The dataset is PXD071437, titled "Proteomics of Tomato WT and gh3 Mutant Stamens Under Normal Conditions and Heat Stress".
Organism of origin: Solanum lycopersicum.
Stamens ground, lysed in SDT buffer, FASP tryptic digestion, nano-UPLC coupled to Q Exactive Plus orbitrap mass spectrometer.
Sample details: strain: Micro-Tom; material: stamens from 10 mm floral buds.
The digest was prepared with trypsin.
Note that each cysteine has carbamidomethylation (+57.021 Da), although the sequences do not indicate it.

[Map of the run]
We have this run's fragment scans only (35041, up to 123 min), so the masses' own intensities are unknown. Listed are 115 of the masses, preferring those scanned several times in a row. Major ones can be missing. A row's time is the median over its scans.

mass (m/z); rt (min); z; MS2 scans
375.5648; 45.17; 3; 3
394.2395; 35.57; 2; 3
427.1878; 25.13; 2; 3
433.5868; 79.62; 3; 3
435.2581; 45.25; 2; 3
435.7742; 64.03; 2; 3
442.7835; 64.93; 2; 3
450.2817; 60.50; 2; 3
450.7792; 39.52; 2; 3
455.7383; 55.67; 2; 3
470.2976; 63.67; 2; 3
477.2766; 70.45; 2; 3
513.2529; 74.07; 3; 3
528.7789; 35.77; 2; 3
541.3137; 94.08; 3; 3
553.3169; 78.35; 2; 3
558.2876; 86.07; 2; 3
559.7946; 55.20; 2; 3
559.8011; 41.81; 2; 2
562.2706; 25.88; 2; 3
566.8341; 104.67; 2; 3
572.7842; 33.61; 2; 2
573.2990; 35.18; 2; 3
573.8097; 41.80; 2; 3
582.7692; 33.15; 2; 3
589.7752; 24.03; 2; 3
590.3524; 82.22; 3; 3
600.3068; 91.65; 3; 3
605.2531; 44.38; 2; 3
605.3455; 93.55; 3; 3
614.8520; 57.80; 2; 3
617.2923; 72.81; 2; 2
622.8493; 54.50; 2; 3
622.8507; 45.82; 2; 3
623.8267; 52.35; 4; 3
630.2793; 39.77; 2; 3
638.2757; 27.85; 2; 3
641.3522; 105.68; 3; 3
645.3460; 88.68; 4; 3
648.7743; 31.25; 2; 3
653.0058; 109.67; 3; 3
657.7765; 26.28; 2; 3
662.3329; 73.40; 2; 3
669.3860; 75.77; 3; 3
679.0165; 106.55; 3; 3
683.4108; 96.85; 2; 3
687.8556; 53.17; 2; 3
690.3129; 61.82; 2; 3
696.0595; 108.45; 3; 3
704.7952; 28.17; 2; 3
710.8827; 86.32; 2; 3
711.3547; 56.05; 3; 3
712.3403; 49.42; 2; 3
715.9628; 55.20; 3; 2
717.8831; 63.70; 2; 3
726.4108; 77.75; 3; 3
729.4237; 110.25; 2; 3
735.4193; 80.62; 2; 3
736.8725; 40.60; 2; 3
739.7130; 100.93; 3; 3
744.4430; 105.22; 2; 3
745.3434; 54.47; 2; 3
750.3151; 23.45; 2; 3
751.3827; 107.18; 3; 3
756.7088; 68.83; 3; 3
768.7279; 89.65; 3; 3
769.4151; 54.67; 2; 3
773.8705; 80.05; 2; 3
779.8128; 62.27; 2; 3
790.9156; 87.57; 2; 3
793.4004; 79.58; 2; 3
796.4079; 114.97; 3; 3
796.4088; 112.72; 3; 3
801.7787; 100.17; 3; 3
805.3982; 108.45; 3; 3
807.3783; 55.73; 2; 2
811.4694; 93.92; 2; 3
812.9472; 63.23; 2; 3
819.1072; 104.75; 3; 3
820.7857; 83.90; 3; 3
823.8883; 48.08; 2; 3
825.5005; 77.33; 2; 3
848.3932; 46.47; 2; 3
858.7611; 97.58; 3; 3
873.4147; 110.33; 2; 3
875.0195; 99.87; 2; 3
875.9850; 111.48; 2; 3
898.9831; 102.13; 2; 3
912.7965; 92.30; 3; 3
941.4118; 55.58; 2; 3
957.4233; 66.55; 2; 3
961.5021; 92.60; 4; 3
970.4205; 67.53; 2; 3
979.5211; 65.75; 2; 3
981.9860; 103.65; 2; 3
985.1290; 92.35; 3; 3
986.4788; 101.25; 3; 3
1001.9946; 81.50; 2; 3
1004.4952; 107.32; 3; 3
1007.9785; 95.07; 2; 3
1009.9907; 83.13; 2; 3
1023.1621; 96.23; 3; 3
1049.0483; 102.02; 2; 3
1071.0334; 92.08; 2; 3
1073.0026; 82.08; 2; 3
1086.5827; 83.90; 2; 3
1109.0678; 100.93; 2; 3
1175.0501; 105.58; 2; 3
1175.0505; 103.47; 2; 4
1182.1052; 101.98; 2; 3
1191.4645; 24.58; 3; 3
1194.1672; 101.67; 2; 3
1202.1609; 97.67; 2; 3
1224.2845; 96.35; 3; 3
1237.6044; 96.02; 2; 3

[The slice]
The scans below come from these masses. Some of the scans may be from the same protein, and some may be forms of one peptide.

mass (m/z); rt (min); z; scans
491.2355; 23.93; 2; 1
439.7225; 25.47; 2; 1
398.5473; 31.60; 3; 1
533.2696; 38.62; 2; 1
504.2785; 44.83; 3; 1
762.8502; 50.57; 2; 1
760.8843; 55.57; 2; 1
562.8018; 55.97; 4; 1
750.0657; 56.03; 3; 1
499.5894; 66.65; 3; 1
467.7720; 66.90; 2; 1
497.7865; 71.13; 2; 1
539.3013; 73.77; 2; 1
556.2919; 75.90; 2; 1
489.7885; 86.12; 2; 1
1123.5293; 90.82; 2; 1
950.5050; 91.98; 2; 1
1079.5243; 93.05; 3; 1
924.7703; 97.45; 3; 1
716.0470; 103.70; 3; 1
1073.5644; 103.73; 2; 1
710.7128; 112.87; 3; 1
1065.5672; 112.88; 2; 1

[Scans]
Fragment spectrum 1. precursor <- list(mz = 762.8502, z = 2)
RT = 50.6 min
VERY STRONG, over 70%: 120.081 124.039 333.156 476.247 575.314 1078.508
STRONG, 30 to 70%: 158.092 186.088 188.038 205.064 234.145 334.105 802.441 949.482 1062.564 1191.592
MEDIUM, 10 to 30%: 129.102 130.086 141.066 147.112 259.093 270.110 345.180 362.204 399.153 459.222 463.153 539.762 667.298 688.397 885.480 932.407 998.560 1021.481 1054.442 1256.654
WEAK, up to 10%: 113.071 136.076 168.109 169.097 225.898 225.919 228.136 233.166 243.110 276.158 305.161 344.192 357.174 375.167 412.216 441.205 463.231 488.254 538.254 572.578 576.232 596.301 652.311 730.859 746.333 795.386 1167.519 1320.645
Call: GM(ox)EELM(ox)NIVNQSK
Est. probability: 90%
From: NADH dehydrogenase [ubiquinone] 1 alpha subcomplex subunit 6 (LOC101251020, A0A3Q7ED34)
Fragment ions:
y1-H2O: 129.102
y1-NH3: 130.086
b2-CH4SO: 141.066
y1: 147.112
b2: 205.064
int NI: 228.136
y2: 234.145
int NQ: 243.110
int EE: 259.093
b3-CH4SO: 270.110
b3: 334.105
y3-H2O: 344.192
y3-NH3: 345.180
y3: 362.204
int LM(ox)N: 375.167
b4-CH4SO: 399.153
y4-NH3: 459.222
b4: 463.153
y4: 476.247
int LM(ox)NI: 488.254
y5: 575.314
b5: 576.232
y10++: 596.301
y11-NH3++: 652.311
y6: 688.397
parent-CH4SO++: 730.859
y7: 802.441
y8-CH4SO: 885.480
y8: 949.482
y9-CH4SO: 998.560
y9: 1062.564
y10: 1191.592
y11-CH4SO: 1256.654
y11: 1320.645
Probably co-isolated: NAFIGPEKEDFEK (2+), giving b2 186.088, y2 276.158, b3 333.156, y4 538.254, y5 667.298, y6 795.386, y8 1021.481, y9 1078.508

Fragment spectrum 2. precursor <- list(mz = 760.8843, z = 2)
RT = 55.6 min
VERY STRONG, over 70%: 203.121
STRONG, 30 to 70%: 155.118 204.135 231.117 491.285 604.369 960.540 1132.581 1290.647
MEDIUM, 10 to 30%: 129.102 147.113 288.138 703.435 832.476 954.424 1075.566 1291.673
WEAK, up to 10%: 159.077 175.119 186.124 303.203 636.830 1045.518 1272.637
Call: VMGTGDGAEVISTVGK
Est. probability: 99%
From: G-patch domain-containing protein (A0A3Q7H6T8)
Fragment ions:
y1-H2O: 129.102
y1: 147.113
int GT: 159.077
y2-H2O: 186.124
a2: 203.121
y2: 204.135
b2: 231.117
b3: 288.138
y3: 303.203
y5: 491.285
y6: 604.369
y14-H2O++: 636.830
y7: 703.435
y8: 832.476
y10: 960.540
y11: 1075.566
y12: 1132.581
y14-H2O: 1272.637
y14: 1290.647

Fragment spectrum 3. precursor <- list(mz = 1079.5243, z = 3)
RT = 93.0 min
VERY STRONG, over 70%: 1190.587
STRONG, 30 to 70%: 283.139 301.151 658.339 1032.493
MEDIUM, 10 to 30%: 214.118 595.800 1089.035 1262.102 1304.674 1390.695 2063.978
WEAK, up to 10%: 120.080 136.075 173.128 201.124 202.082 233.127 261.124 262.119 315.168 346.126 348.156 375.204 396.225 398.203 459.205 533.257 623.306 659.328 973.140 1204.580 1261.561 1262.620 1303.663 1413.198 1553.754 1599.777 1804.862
Call: VNSLTSIDTELPYSYYSLPFCKPEEGVK
Est. probability: 90%
From: a variant or close relative of G-patch domain-containing protein (A0A3Q7H6T8)
Fragment ions:
imm F: 120.080
imm Y: 136.075
int SL-CO: 173.128
int SL: 201.124
int NS: 202.082
b2: 214.118
int PY-CO: 233.127
int PY: 261.124
b3-H2O: 283.139
b3: 301.151
int NSL: 315.168
int DTE: 346.126
int PYS: 348.156
b4-H2O: 396.225
int IDTE: 459.205
int PFCK: 533.257
y10++: 595.800
y6: 658.339
y17++: 1032.493
y18++: 1089.035
y10: 1190.587
y11: 1303.663
y12: 1390.695
y13: 1553.754
y17: 2063.978

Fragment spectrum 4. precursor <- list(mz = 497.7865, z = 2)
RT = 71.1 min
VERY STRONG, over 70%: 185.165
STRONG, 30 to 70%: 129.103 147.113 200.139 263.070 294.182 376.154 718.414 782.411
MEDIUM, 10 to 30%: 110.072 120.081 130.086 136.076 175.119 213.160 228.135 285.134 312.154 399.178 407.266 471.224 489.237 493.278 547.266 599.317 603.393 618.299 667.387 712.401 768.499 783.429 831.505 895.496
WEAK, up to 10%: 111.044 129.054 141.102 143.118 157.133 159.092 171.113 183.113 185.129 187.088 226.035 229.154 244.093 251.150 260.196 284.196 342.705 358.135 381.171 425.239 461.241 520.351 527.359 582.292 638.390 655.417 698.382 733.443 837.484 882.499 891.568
Call: VIDM(ox)LLFK
Est. probability: 99%
From: NADH dehydrogenase [ubiquinone] 1 alpha subcomplex subunit 6 (LOC101251020, A0A3Q7ED34)
Fragment ions:
imm F: 120.081
y1-H2O: 129.103
y1-NH3: 130.086
y1: 147.113
a2: 185.165
b2: 213.160
y2: 294.182
int IDM(ox): 376.154
y3: 407.266
int IDM(ox)L: 489.237
y4: 520.351
y5: 667.387
y6-CH4SO: 718.414
y6: 782.411
y7: 895.496

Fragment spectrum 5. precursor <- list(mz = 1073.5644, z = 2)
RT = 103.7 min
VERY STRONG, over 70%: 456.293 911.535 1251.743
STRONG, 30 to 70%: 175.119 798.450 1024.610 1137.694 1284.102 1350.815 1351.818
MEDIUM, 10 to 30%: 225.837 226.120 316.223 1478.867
Call: IDEM(ox)YQVNLILDNLPAIR
Est. probability: 99%
From: G-patch domain-containing protein (A0A3Q7H6T8)
Fragment ions:
y1: 175.119
y4: 456.293
y7: 798.450
y8: 911.535
y9: 1024.610
y10: 1137.694
y11: 1251.743
y12: 1350.815
y12 isotope: 1351.818
y13: 1478.867

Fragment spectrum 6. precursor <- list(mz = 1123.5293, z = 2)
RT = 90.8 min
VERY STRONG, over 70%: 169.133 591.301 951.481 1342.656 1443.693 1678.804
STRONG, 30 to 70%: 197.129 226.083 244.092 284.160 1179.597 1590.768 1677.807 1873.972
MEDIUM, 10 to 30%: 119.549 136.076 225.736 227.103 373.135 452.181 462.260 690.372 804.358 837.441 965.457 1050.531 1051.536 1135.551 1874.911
Call: ENEPVSFTYEVNFVESDIK
Est. probability: 99%
From: G-patch domain-containing protein (A0A3Q7H6T8)
Fragment ions:
imm Y: 136.076
int PV-CO: 169.133
int PV: 197.129
b2-H2O: 226.083
int EP: 227.103
b2: 244.092
int PVS: 284.160
b3: 373.135
b4-H2O: 452.181
y4: 462.260
y5: 591.301
y6: 690.372
y7: 837.441
y8: 951.481
y9: 1050.531
y9 isotope: 1051.536
y10: 1179.597
y11: 1342.656
y12: 1443.693
y13: 1590.768
y14: 1677.807

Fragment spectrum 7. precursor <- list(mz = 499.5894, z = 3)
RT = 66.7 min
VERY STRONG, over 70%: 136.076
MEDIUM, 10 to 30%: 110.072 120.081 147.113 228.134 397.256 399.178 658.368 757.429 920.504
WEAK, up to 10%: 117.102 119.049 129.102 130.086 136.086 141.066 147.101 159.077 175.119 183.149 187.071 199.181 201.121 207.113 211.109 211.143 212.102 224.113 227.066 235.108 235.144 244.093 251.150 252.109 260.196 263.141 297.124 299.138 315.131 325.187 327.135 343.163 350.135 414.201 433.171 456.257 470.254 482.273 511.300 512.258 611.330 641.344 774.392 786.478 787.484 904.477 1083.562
Call: VQDAYYVFNHLK
Est. probability: 99%
From: G-patch domain-containing protein (A0A3Q7H6T8)
Fragment ions:
imm H: 110.072
imm F: 120.081
y1-H2O: 129.102
y1-NH3: 130.086
imm Y: 136.076
y1: 147.113
int DA-CO: 159.077
int DA: 187.071
int AY-CO: 207.113
b2-NH3: 211.109
int NH-CO: 224.113
b2: 228.134
int AY: 235.108
int YV-CO: 235.144
int QD: 244.093
int HL: 251.150
int NH: 252.109
y2: 260.196
int YV: 263.141
int YY-CO: 299.138
int QDA: 315.131
int YY: 327.135
b3: 343.163
int DAY: 350.135
y3: 397.256
int FNH: 399.178
b4: 414.201
y4: 511.300
y5-NH3: 641.344
y5: 658.368
y6: 757.429
y7: 920.504
y8: 1083.562

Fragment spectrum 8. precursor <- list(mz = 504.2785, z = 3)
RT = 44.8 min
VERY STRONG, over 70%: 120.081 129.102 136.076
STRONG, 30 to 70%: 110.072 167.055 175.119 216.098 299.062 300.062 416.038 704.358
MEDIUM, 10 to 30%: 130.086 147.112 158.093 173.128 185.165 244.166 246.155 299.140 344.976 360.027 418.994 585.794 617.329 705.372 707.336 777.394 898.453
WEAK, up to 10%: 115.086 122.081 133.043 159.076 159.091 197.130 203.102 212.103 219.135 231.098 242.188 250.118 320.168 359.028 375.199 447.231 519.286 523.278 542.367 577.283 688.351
Call: LKVPPNSASLEEAR
Est. probability: 99%
From: NADH dehydrogenase [ubiquinone] 1 alpha subcomplex subunit 6 (LOC101251020, A0A3Q7ED34)
Fragment ions:
y1-NH3: 158.093
y1: 175.119
b2: 242.188
y2: 246.155
y3: 375.199
y11-NH3++: 577.283
y11++: 585.794
y5: 617.329
y6: 704.358

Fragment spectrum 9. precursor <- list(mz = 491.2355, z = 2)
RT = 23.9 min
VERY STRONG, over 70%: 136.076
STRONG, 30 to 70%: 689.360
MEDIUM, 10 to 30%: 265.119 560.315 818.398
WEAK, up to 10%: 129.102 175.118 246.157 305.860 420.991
Call: YEETNVAR
Est. probability: 99%
From: G-patch domain-containing protein (A0A3Q7H6T8)
Fragment ions:
imm Y: 136.076
y1: 175.118
y2: 246.157
a2: 265.119
y5: 560.315
y6: 689.360
y7: 818.398

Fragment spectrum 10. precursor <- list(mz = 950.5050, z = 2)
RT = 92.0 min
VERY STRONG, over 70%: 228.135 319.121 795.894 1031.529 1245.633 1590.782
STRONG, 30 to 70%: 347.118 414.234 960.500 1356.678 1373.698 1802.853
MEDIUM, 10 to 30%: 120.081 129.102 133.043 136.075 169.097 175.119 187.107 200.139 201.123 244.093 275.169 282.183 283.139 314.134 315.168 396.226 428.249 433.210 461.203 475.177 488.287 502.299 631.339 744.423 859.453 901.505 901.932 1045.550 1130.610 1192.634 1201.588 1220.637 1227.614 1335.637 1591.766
Call: VSINIQDVATDIENIQK
Est. probability: 99%
From: Sorbitol related enzyme (LeSDH, Q3C2L6)
Fragment ions:
y1-H2O: 129.102
b2-H2O: 169.097
b2: 187.107
y2: 275.169
b3-H2O: 282.183
int SIN: 315.168
b4-H2O: 396.226
b4: 414.234
int SINI: 428.249
y4: 502.299
y5: 631.339
y6: 744.423
y7: 859.453
y8: 960.500
y9: 1031.529
y10: 1130.610
y11-H2O: 1227.614
y11: 1245.633
y12-NH3: 1356.678
y12: 1373.698

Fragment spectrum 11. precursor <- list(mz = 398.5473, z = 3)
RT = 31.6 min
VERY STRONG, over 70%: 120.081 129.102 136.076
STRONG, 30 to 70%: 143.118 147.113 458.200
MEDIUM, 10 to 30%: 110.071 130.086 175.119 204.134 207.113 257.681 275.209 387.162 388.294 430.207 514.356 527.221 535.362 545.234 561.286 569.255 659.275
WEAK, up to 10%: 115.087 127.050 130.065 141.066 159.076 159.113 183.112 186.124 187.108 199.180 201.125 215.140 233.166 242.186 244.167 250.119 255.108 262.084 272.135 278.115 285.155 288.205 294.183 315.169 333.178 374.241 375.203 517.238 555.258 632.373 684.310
Call: DRDASNFLKK
Est. probability: 99%
From: NADH dehydrogenase [ubiquinone] 1 alpha subcomplex subunit 6 (LOC101251020, A0A3Q7ED34)
Fragment ions:
imm F: 120.081
y1-H2O: 129.102
y1-NH3: 130.086
int AS-H2O: 141.066
y1: 147.113
int AS: 159.076
int LK: 242.186
b2-NH3: 255.108
b2: 272.135
y2: 275.209
int NFL: 375.203
b3: 387.162
y3: 388.294
a4: 430.207
b4: 458.200
a5: 517.238
b5-H2O: 527.221
y4: 535.362
b5: 545.234
y5-NH3: 632.373
b6: 659.275

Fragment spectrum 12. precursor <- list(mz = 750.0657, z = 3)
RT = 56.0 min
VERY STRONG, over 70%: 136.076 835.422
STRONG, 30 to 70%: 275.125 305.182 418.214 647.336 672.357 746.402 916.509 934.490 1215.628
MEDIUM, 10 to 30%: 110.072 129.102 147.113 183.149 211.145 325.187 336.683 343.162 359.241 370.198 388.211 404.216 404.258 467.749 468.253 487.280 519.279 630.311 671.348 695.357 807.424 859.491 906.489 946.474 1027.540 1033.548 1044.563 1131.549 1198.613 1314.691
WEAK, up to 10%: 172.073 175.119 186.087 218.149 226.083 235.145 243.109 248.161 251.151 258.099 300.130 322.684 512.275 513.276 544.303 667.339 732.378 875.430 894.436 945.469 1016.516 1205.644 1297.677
Call: HHIVGQYVVGNQGLVQDVSAK
Est. probability: 99%
From: NADH dehydrogenase [ubiquinone] 1 alpha subcomplex subunit 6 (LOC101251020, A0A3Q7ED34)
Fragment ions:
imm H: 110.072
y1-H2O: 129.102
imm Y: 136.076
y1: 147.113
int GN: 172.073
int GQ: 186.087
y2: 218.149
int NQ: 243.109
int HI: 251.151
b2: 275.125
int GNQ: 300.130
y3: 305.182
b6++: 336.683
int VQD: 343.162
b3-H2O: 370.198
b3: 388.211
y4: 404.258
b7++: 418.214
b8++: 467.749
b4: 487.280
y5: 519.279
b5: 544.303
y6-NH3: 630.311
y6: 647.336
b6: 672.357
b13++: 695.357
y7: 746.402
a7: 807.424
b7: 835.422
y8: 859.491
a8: 906.489
y9: 916.509
b8: 934.490
b9-NH3: 1016.516
y10-NH3: 1027.540
b9: 1033.548
y10: 1044.563
y12-NH3: 1198.613
y12: 1215.628
y13-NH3: 1297.677
y13: 1314.691

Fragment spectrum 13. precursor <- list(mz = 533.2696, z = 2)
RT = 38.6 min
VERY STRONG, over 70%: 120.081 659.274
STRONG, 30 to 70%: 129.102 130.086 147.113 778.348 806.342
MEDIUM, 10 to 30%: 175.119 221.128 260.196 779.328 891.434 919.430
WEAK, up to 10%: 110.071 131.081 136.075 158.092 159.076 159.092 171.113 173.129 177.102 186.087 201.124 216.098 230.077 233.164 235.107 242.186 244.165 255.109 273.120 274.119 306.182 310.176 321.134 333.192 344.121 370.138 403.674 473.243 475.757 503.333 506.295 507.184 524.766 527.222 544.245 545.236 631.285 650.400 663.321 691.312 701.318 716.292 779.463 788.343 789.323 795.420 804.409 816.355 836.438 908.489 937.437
Against scan 11, the neutral mass is about 128.10 Da lighter. Recurring here: that scan's b5, b6 and y1. Shifted by that mass: scan 11's y3 to 260.196 (y2 here).
Call: DRDASNFLK
Est. probability: 99%
From: NADH dehydrogenase [ubiquinone] 1 alpha subcomplex subunit 6 (LOC101251020, A0A3Q7ED34)
Fragment ions:
imm F: 120.081
y1-H2O: 129.102
y1-NH3: 130.086
int AS-CO: 131.081
y1: 147.113
int AS: 159.076
y2-H2O: 242.186
b2-NH3: 255.109
y2: 260.196
b5++: 273.120
b6-H2O++: 321.134
b3-NH3: 370.138
b7++: 403.674
y8++: 475.757
b5-H2O: 527.222
b5: 545.236
b6: 659.274
a7: 778.348
b7-NH3: 789.323
b7: 806.342
a8: 891.434
b8: 919.430

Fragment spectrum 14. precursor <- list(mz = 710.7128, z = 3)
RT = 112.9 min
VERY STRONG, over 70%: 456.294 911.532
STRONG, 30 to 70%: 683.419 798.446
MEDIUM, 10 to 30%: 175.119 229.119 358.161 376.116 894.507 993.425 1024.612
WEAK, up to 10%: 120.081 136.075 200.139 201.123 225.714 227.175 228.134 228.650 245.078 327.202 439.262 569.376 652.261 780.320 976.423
Relative to scan 5, the neutral mass is about 16.00 Da lighter. Recurring here: that scan's y1, y4, y7, y8 and y9.
Call: IDEMYQVNLILDNLPAIR
Est. probability: 99%
From: G-patch domain-containing protein (A0A3Q7H6T8)
Fragment ions:
imm Y: 136.075
y1: 175.119
int QV-CO: 200.139
a2: 201.123
int LI: 227.175
int QV: 228.134
y4++: 228.650
b2: 229.119
int DE: 245.078
int VNL: 327.202
b3: 358.161
int DEM: 376.116
y4-NH3: 439.262
y4: 456.294
y5: 569.376
b5: 652.261
y6: 683.419
b6: 780.320
y7: 798.446
y8-NH3: 894.507
y8: 911.532
b8: 993.425
y9: 1024.612

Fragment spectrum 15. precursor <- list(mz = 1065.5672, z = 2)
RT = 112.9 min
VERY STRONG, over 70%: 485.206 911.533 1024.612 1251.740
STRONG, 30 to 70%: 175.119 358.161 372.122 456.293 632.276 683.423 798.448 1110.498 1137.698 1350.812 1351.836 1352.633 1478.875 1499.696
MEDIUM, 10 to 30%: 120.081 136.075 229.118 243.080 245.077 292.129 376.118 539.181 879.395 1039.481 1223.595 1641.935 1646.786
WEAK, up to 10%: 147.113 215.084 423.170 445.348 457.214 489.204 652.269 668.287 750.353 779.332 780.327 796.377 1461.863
Same neutral mass as scan 14, at another charge and at about the same time. The peaks in common include scan 14's b5, b6, y1, y4, y6, y7, y8 and y9.
Call: IDEMYQVNLILDNLPAIR
Est. probability: 99%
From: G-patch domain-containing protein (A0A3Q7H6T8)
Fragment ions:
imm Y: 136.075
y1: 175.119
b2: 229.118
int DE: 245.077
int YQ: 292.129
b3: 358.161
int DEM: 376.118
int MYQ: 423.170
y4: 456.293
b4: 489.204
int DEMY: 539.181
b5: 652.269
y6: 683.423
b6: 780.327
y7: 798.448
b7: 879.395
y8: 911.533
y9: 1024.612
y10: 1137.698
y11: 1251.740
y12: 1350.812
y13-NH3: 1461.863
y13: 1478.875
y14: 1641.935

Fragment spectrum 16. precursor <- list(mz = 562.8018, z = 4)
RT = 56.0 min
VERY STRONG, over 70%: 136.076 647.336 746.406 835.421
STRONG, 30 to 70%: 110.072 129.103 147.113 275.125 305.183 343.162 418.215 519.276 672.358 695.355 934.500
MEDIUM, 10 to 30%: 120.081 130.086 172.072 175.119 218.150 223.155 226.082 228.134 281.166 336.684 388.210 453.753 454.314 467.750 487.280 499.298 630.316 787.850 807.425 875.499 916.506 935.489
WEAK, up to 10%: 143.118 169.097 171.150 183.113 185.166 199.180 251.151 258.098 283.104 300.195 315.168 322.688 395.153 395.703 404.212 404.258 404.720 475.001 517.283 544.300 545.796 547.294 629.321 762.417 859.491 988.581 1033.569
The same neutral mass as scan 12, at another charge and at about the same time. The peaks in common include that scan's y1, y2, y3, y5, y6, y7, y8 and y9.
Call: HHIVGQYVVGNQGLVQDVSAK
Est. probability: 99%
From: NADH dehydrogenase [ubiquinone] 1 alpha subcomplex subunit 6 (LOC101251020, A0A3Q7ED34)
Fragment ions:
imm H: 110.072
y1-H2O: 129.103
y1-NH3: 130.086
imm Y: 136.076
y1: 147.113
int GN: 172.072
y2: 218.150
int HI-CO: 223.155
int VQ: 228.134
int HI: 251.151
b2: 275.125
y3: 305.183
y6-H2O++: 315.168
b6++: 336.684
int VQD: 343.162
b3: 388.210
b7++: 418.215
b8++: 467.750
b4: 487.280
b9++: 517.283
y5: 519.276
b5: 544.300
b10++: 545.796
y6-H2O: 629.321
y6-NH3: 630.316
y6: 647.336
b6: 672.358
b13++: 695.355
y7: 746.406
a7: 807.425
b7: 835.421
y8: 859.491
y9: 916.506
b8: 934.500
b9: 1033.569

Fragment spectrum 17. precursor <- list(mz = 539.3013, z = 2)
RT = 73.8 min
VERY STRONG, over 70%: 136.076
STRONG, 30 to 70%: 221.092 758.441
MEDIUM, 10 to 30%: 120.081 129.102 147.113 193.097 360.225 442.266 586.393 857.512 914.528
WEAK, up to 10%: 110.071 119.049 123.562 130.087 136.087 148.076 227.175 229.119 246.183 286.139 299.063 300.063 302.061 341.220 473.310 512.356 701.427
Call: YGVGDLLNVK
Est. probability: 99%
From: G-patch domain-containing protein (A0A3Q7H6T8)
Fragment ions:
y1-H2O: 129.102
y1-NH3: 130.087
imm Y: 136.076
y1: 147.113
a2: 193.097
b2: 221.092
int LL: 227.175
int DL: 229.119
y2: 246.183
int GDL: 286.139
int LLN: 341.220
y3: 360.225
y4: 473.310
y5: 586.393
y6: 701.427
y7: 758.441
y8: 857.512
y9: 914.528

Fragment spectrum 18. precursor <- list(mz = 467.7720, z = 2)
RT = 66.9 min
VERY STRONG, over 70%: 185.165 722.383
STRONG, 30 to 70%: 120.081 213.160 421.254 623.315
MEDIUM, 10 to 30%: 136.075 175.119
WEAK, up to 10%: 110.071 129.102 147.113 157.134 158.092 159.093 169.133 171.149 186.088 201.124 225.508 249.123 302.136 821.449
Call: LVVSDVFR
Est. probability: 99%
From: G-patch domain-containing protein (A0A3Q7H6T8)
Fragment ions:
imm F: 120.081
y1-NH3: 158.092
y1: 175.119
a2: 185.165
b2: 213.160
int VSD: 302.136
y3: 421.254
y5: 623.315
y6: 722.383
y7: 821.449

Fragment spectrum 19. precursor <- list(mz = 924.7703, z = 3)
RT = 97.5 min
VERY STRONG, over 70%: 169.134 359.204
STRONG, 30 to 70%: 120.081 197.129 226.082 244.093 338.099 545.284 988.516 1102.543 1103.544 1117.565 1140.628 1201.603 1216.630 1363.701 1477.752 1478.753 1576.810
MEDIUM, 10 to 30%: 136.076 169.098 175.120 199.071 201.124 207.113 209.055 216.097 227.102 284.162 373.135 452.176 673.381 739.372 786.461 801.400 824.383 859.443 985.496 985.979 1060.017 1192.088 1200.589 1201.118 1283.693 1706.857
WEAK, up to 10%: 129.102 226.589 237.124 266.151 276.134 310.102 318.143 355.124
Relative to scan 6, this peptide measures about 526.25 Da heavier. Shared peaks include scan 6's b2 and b3. Shifted by that mass: scan 6's y4 to 988.516 (y8 here), y5 to 1117.565 (y9 here), y6 to 1216.630 (y10 here), y7 to 1363.701 (y11 here), y8 to 1477.752 (y12 here).
Call: ENEPVSFTYEVNFVESDIKWPSR
Est. probability: 90%
From: G-patch domain-containing protein (A0A3Q7H6T8)
Fragment ions:
imm F: 120.081
imm Y: 136.076
int PV-CO: 169.134
y1: 175.120
int PV: 197.129
a2: 216.097
b2-H2O: 226.082
int EP: 227.102
b2: 244.093
int PVS-H2O: 266.151
int PVS: 284.162
b3-H2O: 355.124
y3: 359.204
b3: 373.135
b4-H2O: 452.176
y4: 545.284
y5: 673.381
y12++: 739.372
y6: 786.461
y16++: 985.496
y8: 988.516
y18++: 1102.543
y9: 1117.565
y20-NH3++: 1192.088
y20++: 1200.589
y10: 1216.630
y11: 1363.701
y12: 1477.752
y12 isotope: 1478.753
y13: 1576.810

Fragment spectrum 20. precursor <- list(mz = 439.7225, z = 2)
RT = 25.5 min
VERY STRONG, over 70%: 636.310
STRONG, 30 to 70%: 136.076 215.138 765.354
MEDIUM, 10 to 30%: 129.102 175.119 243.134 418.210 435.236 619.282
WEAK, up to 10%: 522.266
Call: IENSPYR
Est. probability: 99%
From: G-patch domain-containing protein (A0A3Q7H6T8)
Fragment ions:
imm Y: 136.076
y1: 175.119
a2: 215.138
b2: 243.134
y3-NH3: 418.210
y3: 435.236
y4: 522.266
y5-NH3: 619.282
y5: 636.310
y6: 765.354

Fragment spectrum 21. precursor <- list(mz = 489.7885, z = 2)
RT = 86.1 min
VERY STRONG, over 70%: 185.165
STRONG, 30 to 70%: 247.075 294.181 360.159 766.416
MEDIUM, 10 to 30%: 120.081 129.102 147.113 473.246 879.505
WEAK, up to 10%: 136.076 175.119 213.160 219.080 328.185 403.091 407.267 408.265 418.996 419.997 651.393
Against scan 4, this peptide measures about 16.00 Da lighter. Shared peaks include that scan's b2, y1, y2 and y3. Shifted by that mass: that scan's y5 to 651.393, y6 to 766.416, y7 to 879.505.
Call: VIDMLLFK
Est. probability: 99%
From: NADH dehydrogenase [ubiquinone] 1 alpha subcomplex subunit 6 (LOC101251020, A0A3Q7ED34)
Fragment ions:
imm F: 120.081
y1-H2O: 129.102
y1: 147.113
a2: 185.165
b2: 213.160
int DM-CO: 219.080
int DM: 247.075
y2: 294.181
b3: 328.185
int IDM: 360.159
y3: 407.267
int IDML: 473.246
y5: 651.393
y6: 766.416
y7: 879.505

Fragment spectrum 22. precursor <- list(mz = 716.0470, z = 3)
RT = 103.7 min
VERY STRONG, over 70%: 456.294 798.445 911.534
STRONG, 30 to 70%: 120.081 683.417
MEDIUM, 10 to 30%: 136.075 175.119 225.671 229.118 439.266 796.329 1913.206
Same neutral mass as scan 5, in a different charge state and at about the same time. Shared peaks include scan 5's y1, y4, y7 and y8.
Call: IDEM(ox)YQVNLILDNLPAIR
Est. probability: 90%
From: G-patch domain-containing protein (A0A3Q7H6T8)
Fragment ions:
imm Y: 136.075
y1: 175.119
b2: 229.118
y4-NH3: 439.266
y4: 456.294
y6: 683.417
b6: 796.329
y7: 798.445
y8: 911.534

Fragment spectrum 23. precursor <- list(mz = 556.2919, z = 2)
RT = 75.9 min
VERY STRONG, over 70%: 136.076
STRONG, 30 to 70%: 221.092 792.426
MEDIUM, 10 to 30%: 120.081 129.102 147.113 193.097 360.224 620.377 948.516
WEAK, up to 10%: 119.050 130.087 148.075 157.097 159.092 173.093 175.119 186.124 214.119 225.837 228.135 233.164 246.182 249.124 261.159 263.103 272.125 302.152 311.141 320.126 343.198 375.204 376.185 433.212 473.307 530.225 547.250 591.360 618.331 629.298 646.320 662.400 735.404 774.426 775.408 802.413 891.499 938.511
Call: YGVGDFLNVK
Est. probability: 99%
From: a variant or close relative of G-patch domain-containing protein (A0A3Q7H6T8)
Fragment ions:
imm F: 120.081
y1-H2O: 129.102
y1-NH3: 130.087
imm Y: 136.076
y1: 147.113
int GV: 157.097
int NV-CO: 186.124
a2: 193.097
int NV: 214.119
b2: 221.092
int LN: 228.135
int FL-CO: 233.164
y2: 246.182
int FL: 261.159
int DF: 263.103
int VGD: 272.125
b3-H2O: 302.152
int GDF: 320.126
y3-NH3: 343.198
y3: 360.224
int FLN: 375.204
int DFL: 376.185
y4: 473.307
y5: 620.377
y6: 735.404
y7: 792.426
y8: 891.499
y9: 948.516

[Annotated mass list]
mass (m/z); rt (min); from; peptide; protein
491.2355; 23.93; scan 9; YEETNVAR; G-patch domain-containing protein (A0A3Q7H6T8)
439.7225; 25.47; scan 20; IENSPYR; G-patch domain-containing protein (A0A3Q7H6T8)
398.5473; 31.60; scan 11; DRDASNFLKK; NADH dehydrogenase [ubiquinone] 1 alpha subcomplex subunit 6 (A0A3Q7ED34)
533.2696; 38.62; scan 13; DRDASNFLK; NADH dehydrogenase [ubiquinone] 1 alpha subcomplex subunit 6 (A0A3Q7ED34)
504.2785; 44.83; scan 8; LKVPPNSASLEEAR; NADH dehydrogenase [ubiquinone] 1 alpha subcomplex subunit 6 (A0A3Q7ED34)
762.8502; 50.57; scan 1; GM(ox)EELM(ox)NIVNQSK; NADH dehydrogenase [ubiquinone] 1 alpha subcomplex subunit 6 (A0A3Q7ED34)
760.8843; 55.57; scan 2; VMGTGDGAEVISTVGK; G-patch domain-containing protein (A0A3Q7H6T8)
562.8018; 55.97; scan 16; HHIVGQYVVGNQGLVQDVSAK; NADH dehydrogenase [ubiquinone] 1 alpha subcomplex subunit 6 (A0A3Q7ED34)
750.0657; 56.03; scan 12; HHIVGQYVVGNQGLVQDVSAK; NADH dehydrogenase [ubiquinone] 1 alpha subcomplex subunit 6 (A0A3Q7ED34)
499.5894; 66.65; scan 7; VQDAYYVFNHLK; G-patch domain-containing protein (A0A3Q7H6T8)
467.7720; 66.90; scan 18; LVVSDVFR; G-patch domain-containing protein (A0A3Q7H6T8)
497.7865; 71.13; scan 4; VIDM(ox)LLFK; NADH dehydrogenase [ubiquinone] 1 alpha subcomplex subunit 6 (A0A3Q7ED34)
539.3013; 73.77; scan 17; YGVGDLLNVK; G-patch domain-containing protein (A0A3Q7H6T8)
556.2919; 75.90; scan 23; YGVGDFLNVK; a variant or close relative of G-patch domain-containing protein (A0A3Q7H6T8)
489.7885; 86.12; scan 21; VIDMLLFK; NADH dehydrogenase [ubiquinone] 1 alpha subcomplex subunit 6 (A0A3Q7ED34)
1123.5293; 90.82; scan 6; ENEPVSFTYEVNFVESDIK; G-patch domain-containing protein (A0A3Q7H6T8)
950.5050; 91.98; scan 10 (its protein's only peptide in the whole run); VSINIQDVATDIENIQK; LeSDH (rests on one peptide)
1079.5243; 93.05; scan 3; VNSLTSIDTELPYSYYSLPFCKPEEGVK; a variant or close relative of G-patch domain-containing protein (A0A3Q7H6T8)
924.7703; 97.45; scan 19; ENEPVSFTYEVNFVESDIKWPSR; G-patch domain-containing protein (A0A3Q7H6T8)
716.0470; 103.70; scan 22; IDEM(ox)YQVNLILDNLPAIR; G-patch domain-containing protein (A0A3Q7H6T8)
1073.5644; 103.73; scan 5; IDEM(ox)YQVNLILDNLPAIR; G-patch domain-containing protein (A0A3Q7H6T8)
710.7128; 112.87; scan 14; IDEMYQVNLILDNLPAIR; G-patch domain-containing protein (A0A3Q7H6T8)
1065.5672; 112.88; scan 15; IDEMYQVNLILDNLPAIR; G-patch domain-containing protein (A0A3Q7H6T8)

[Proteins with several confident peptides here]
- Scans 1, 4, 8, 11, 12, 13, 16 and 21: 6 peptides of NADH dehydrogenase [ubiquinone] 1 alpha subcomplex subunit 6 (LOC101251020, A0A3Q7ED34). These scans cover residues 8-21, 72-92 and 95-125 of its 132 residues.
- Scans 2, 3, 5, 6, 7, 9, 14, 15, 17, 18, 19, 20, 22 and 23: 11 peptides of G-patch domain-containing protein (A0A3Q7H6T8) or of its close relatives.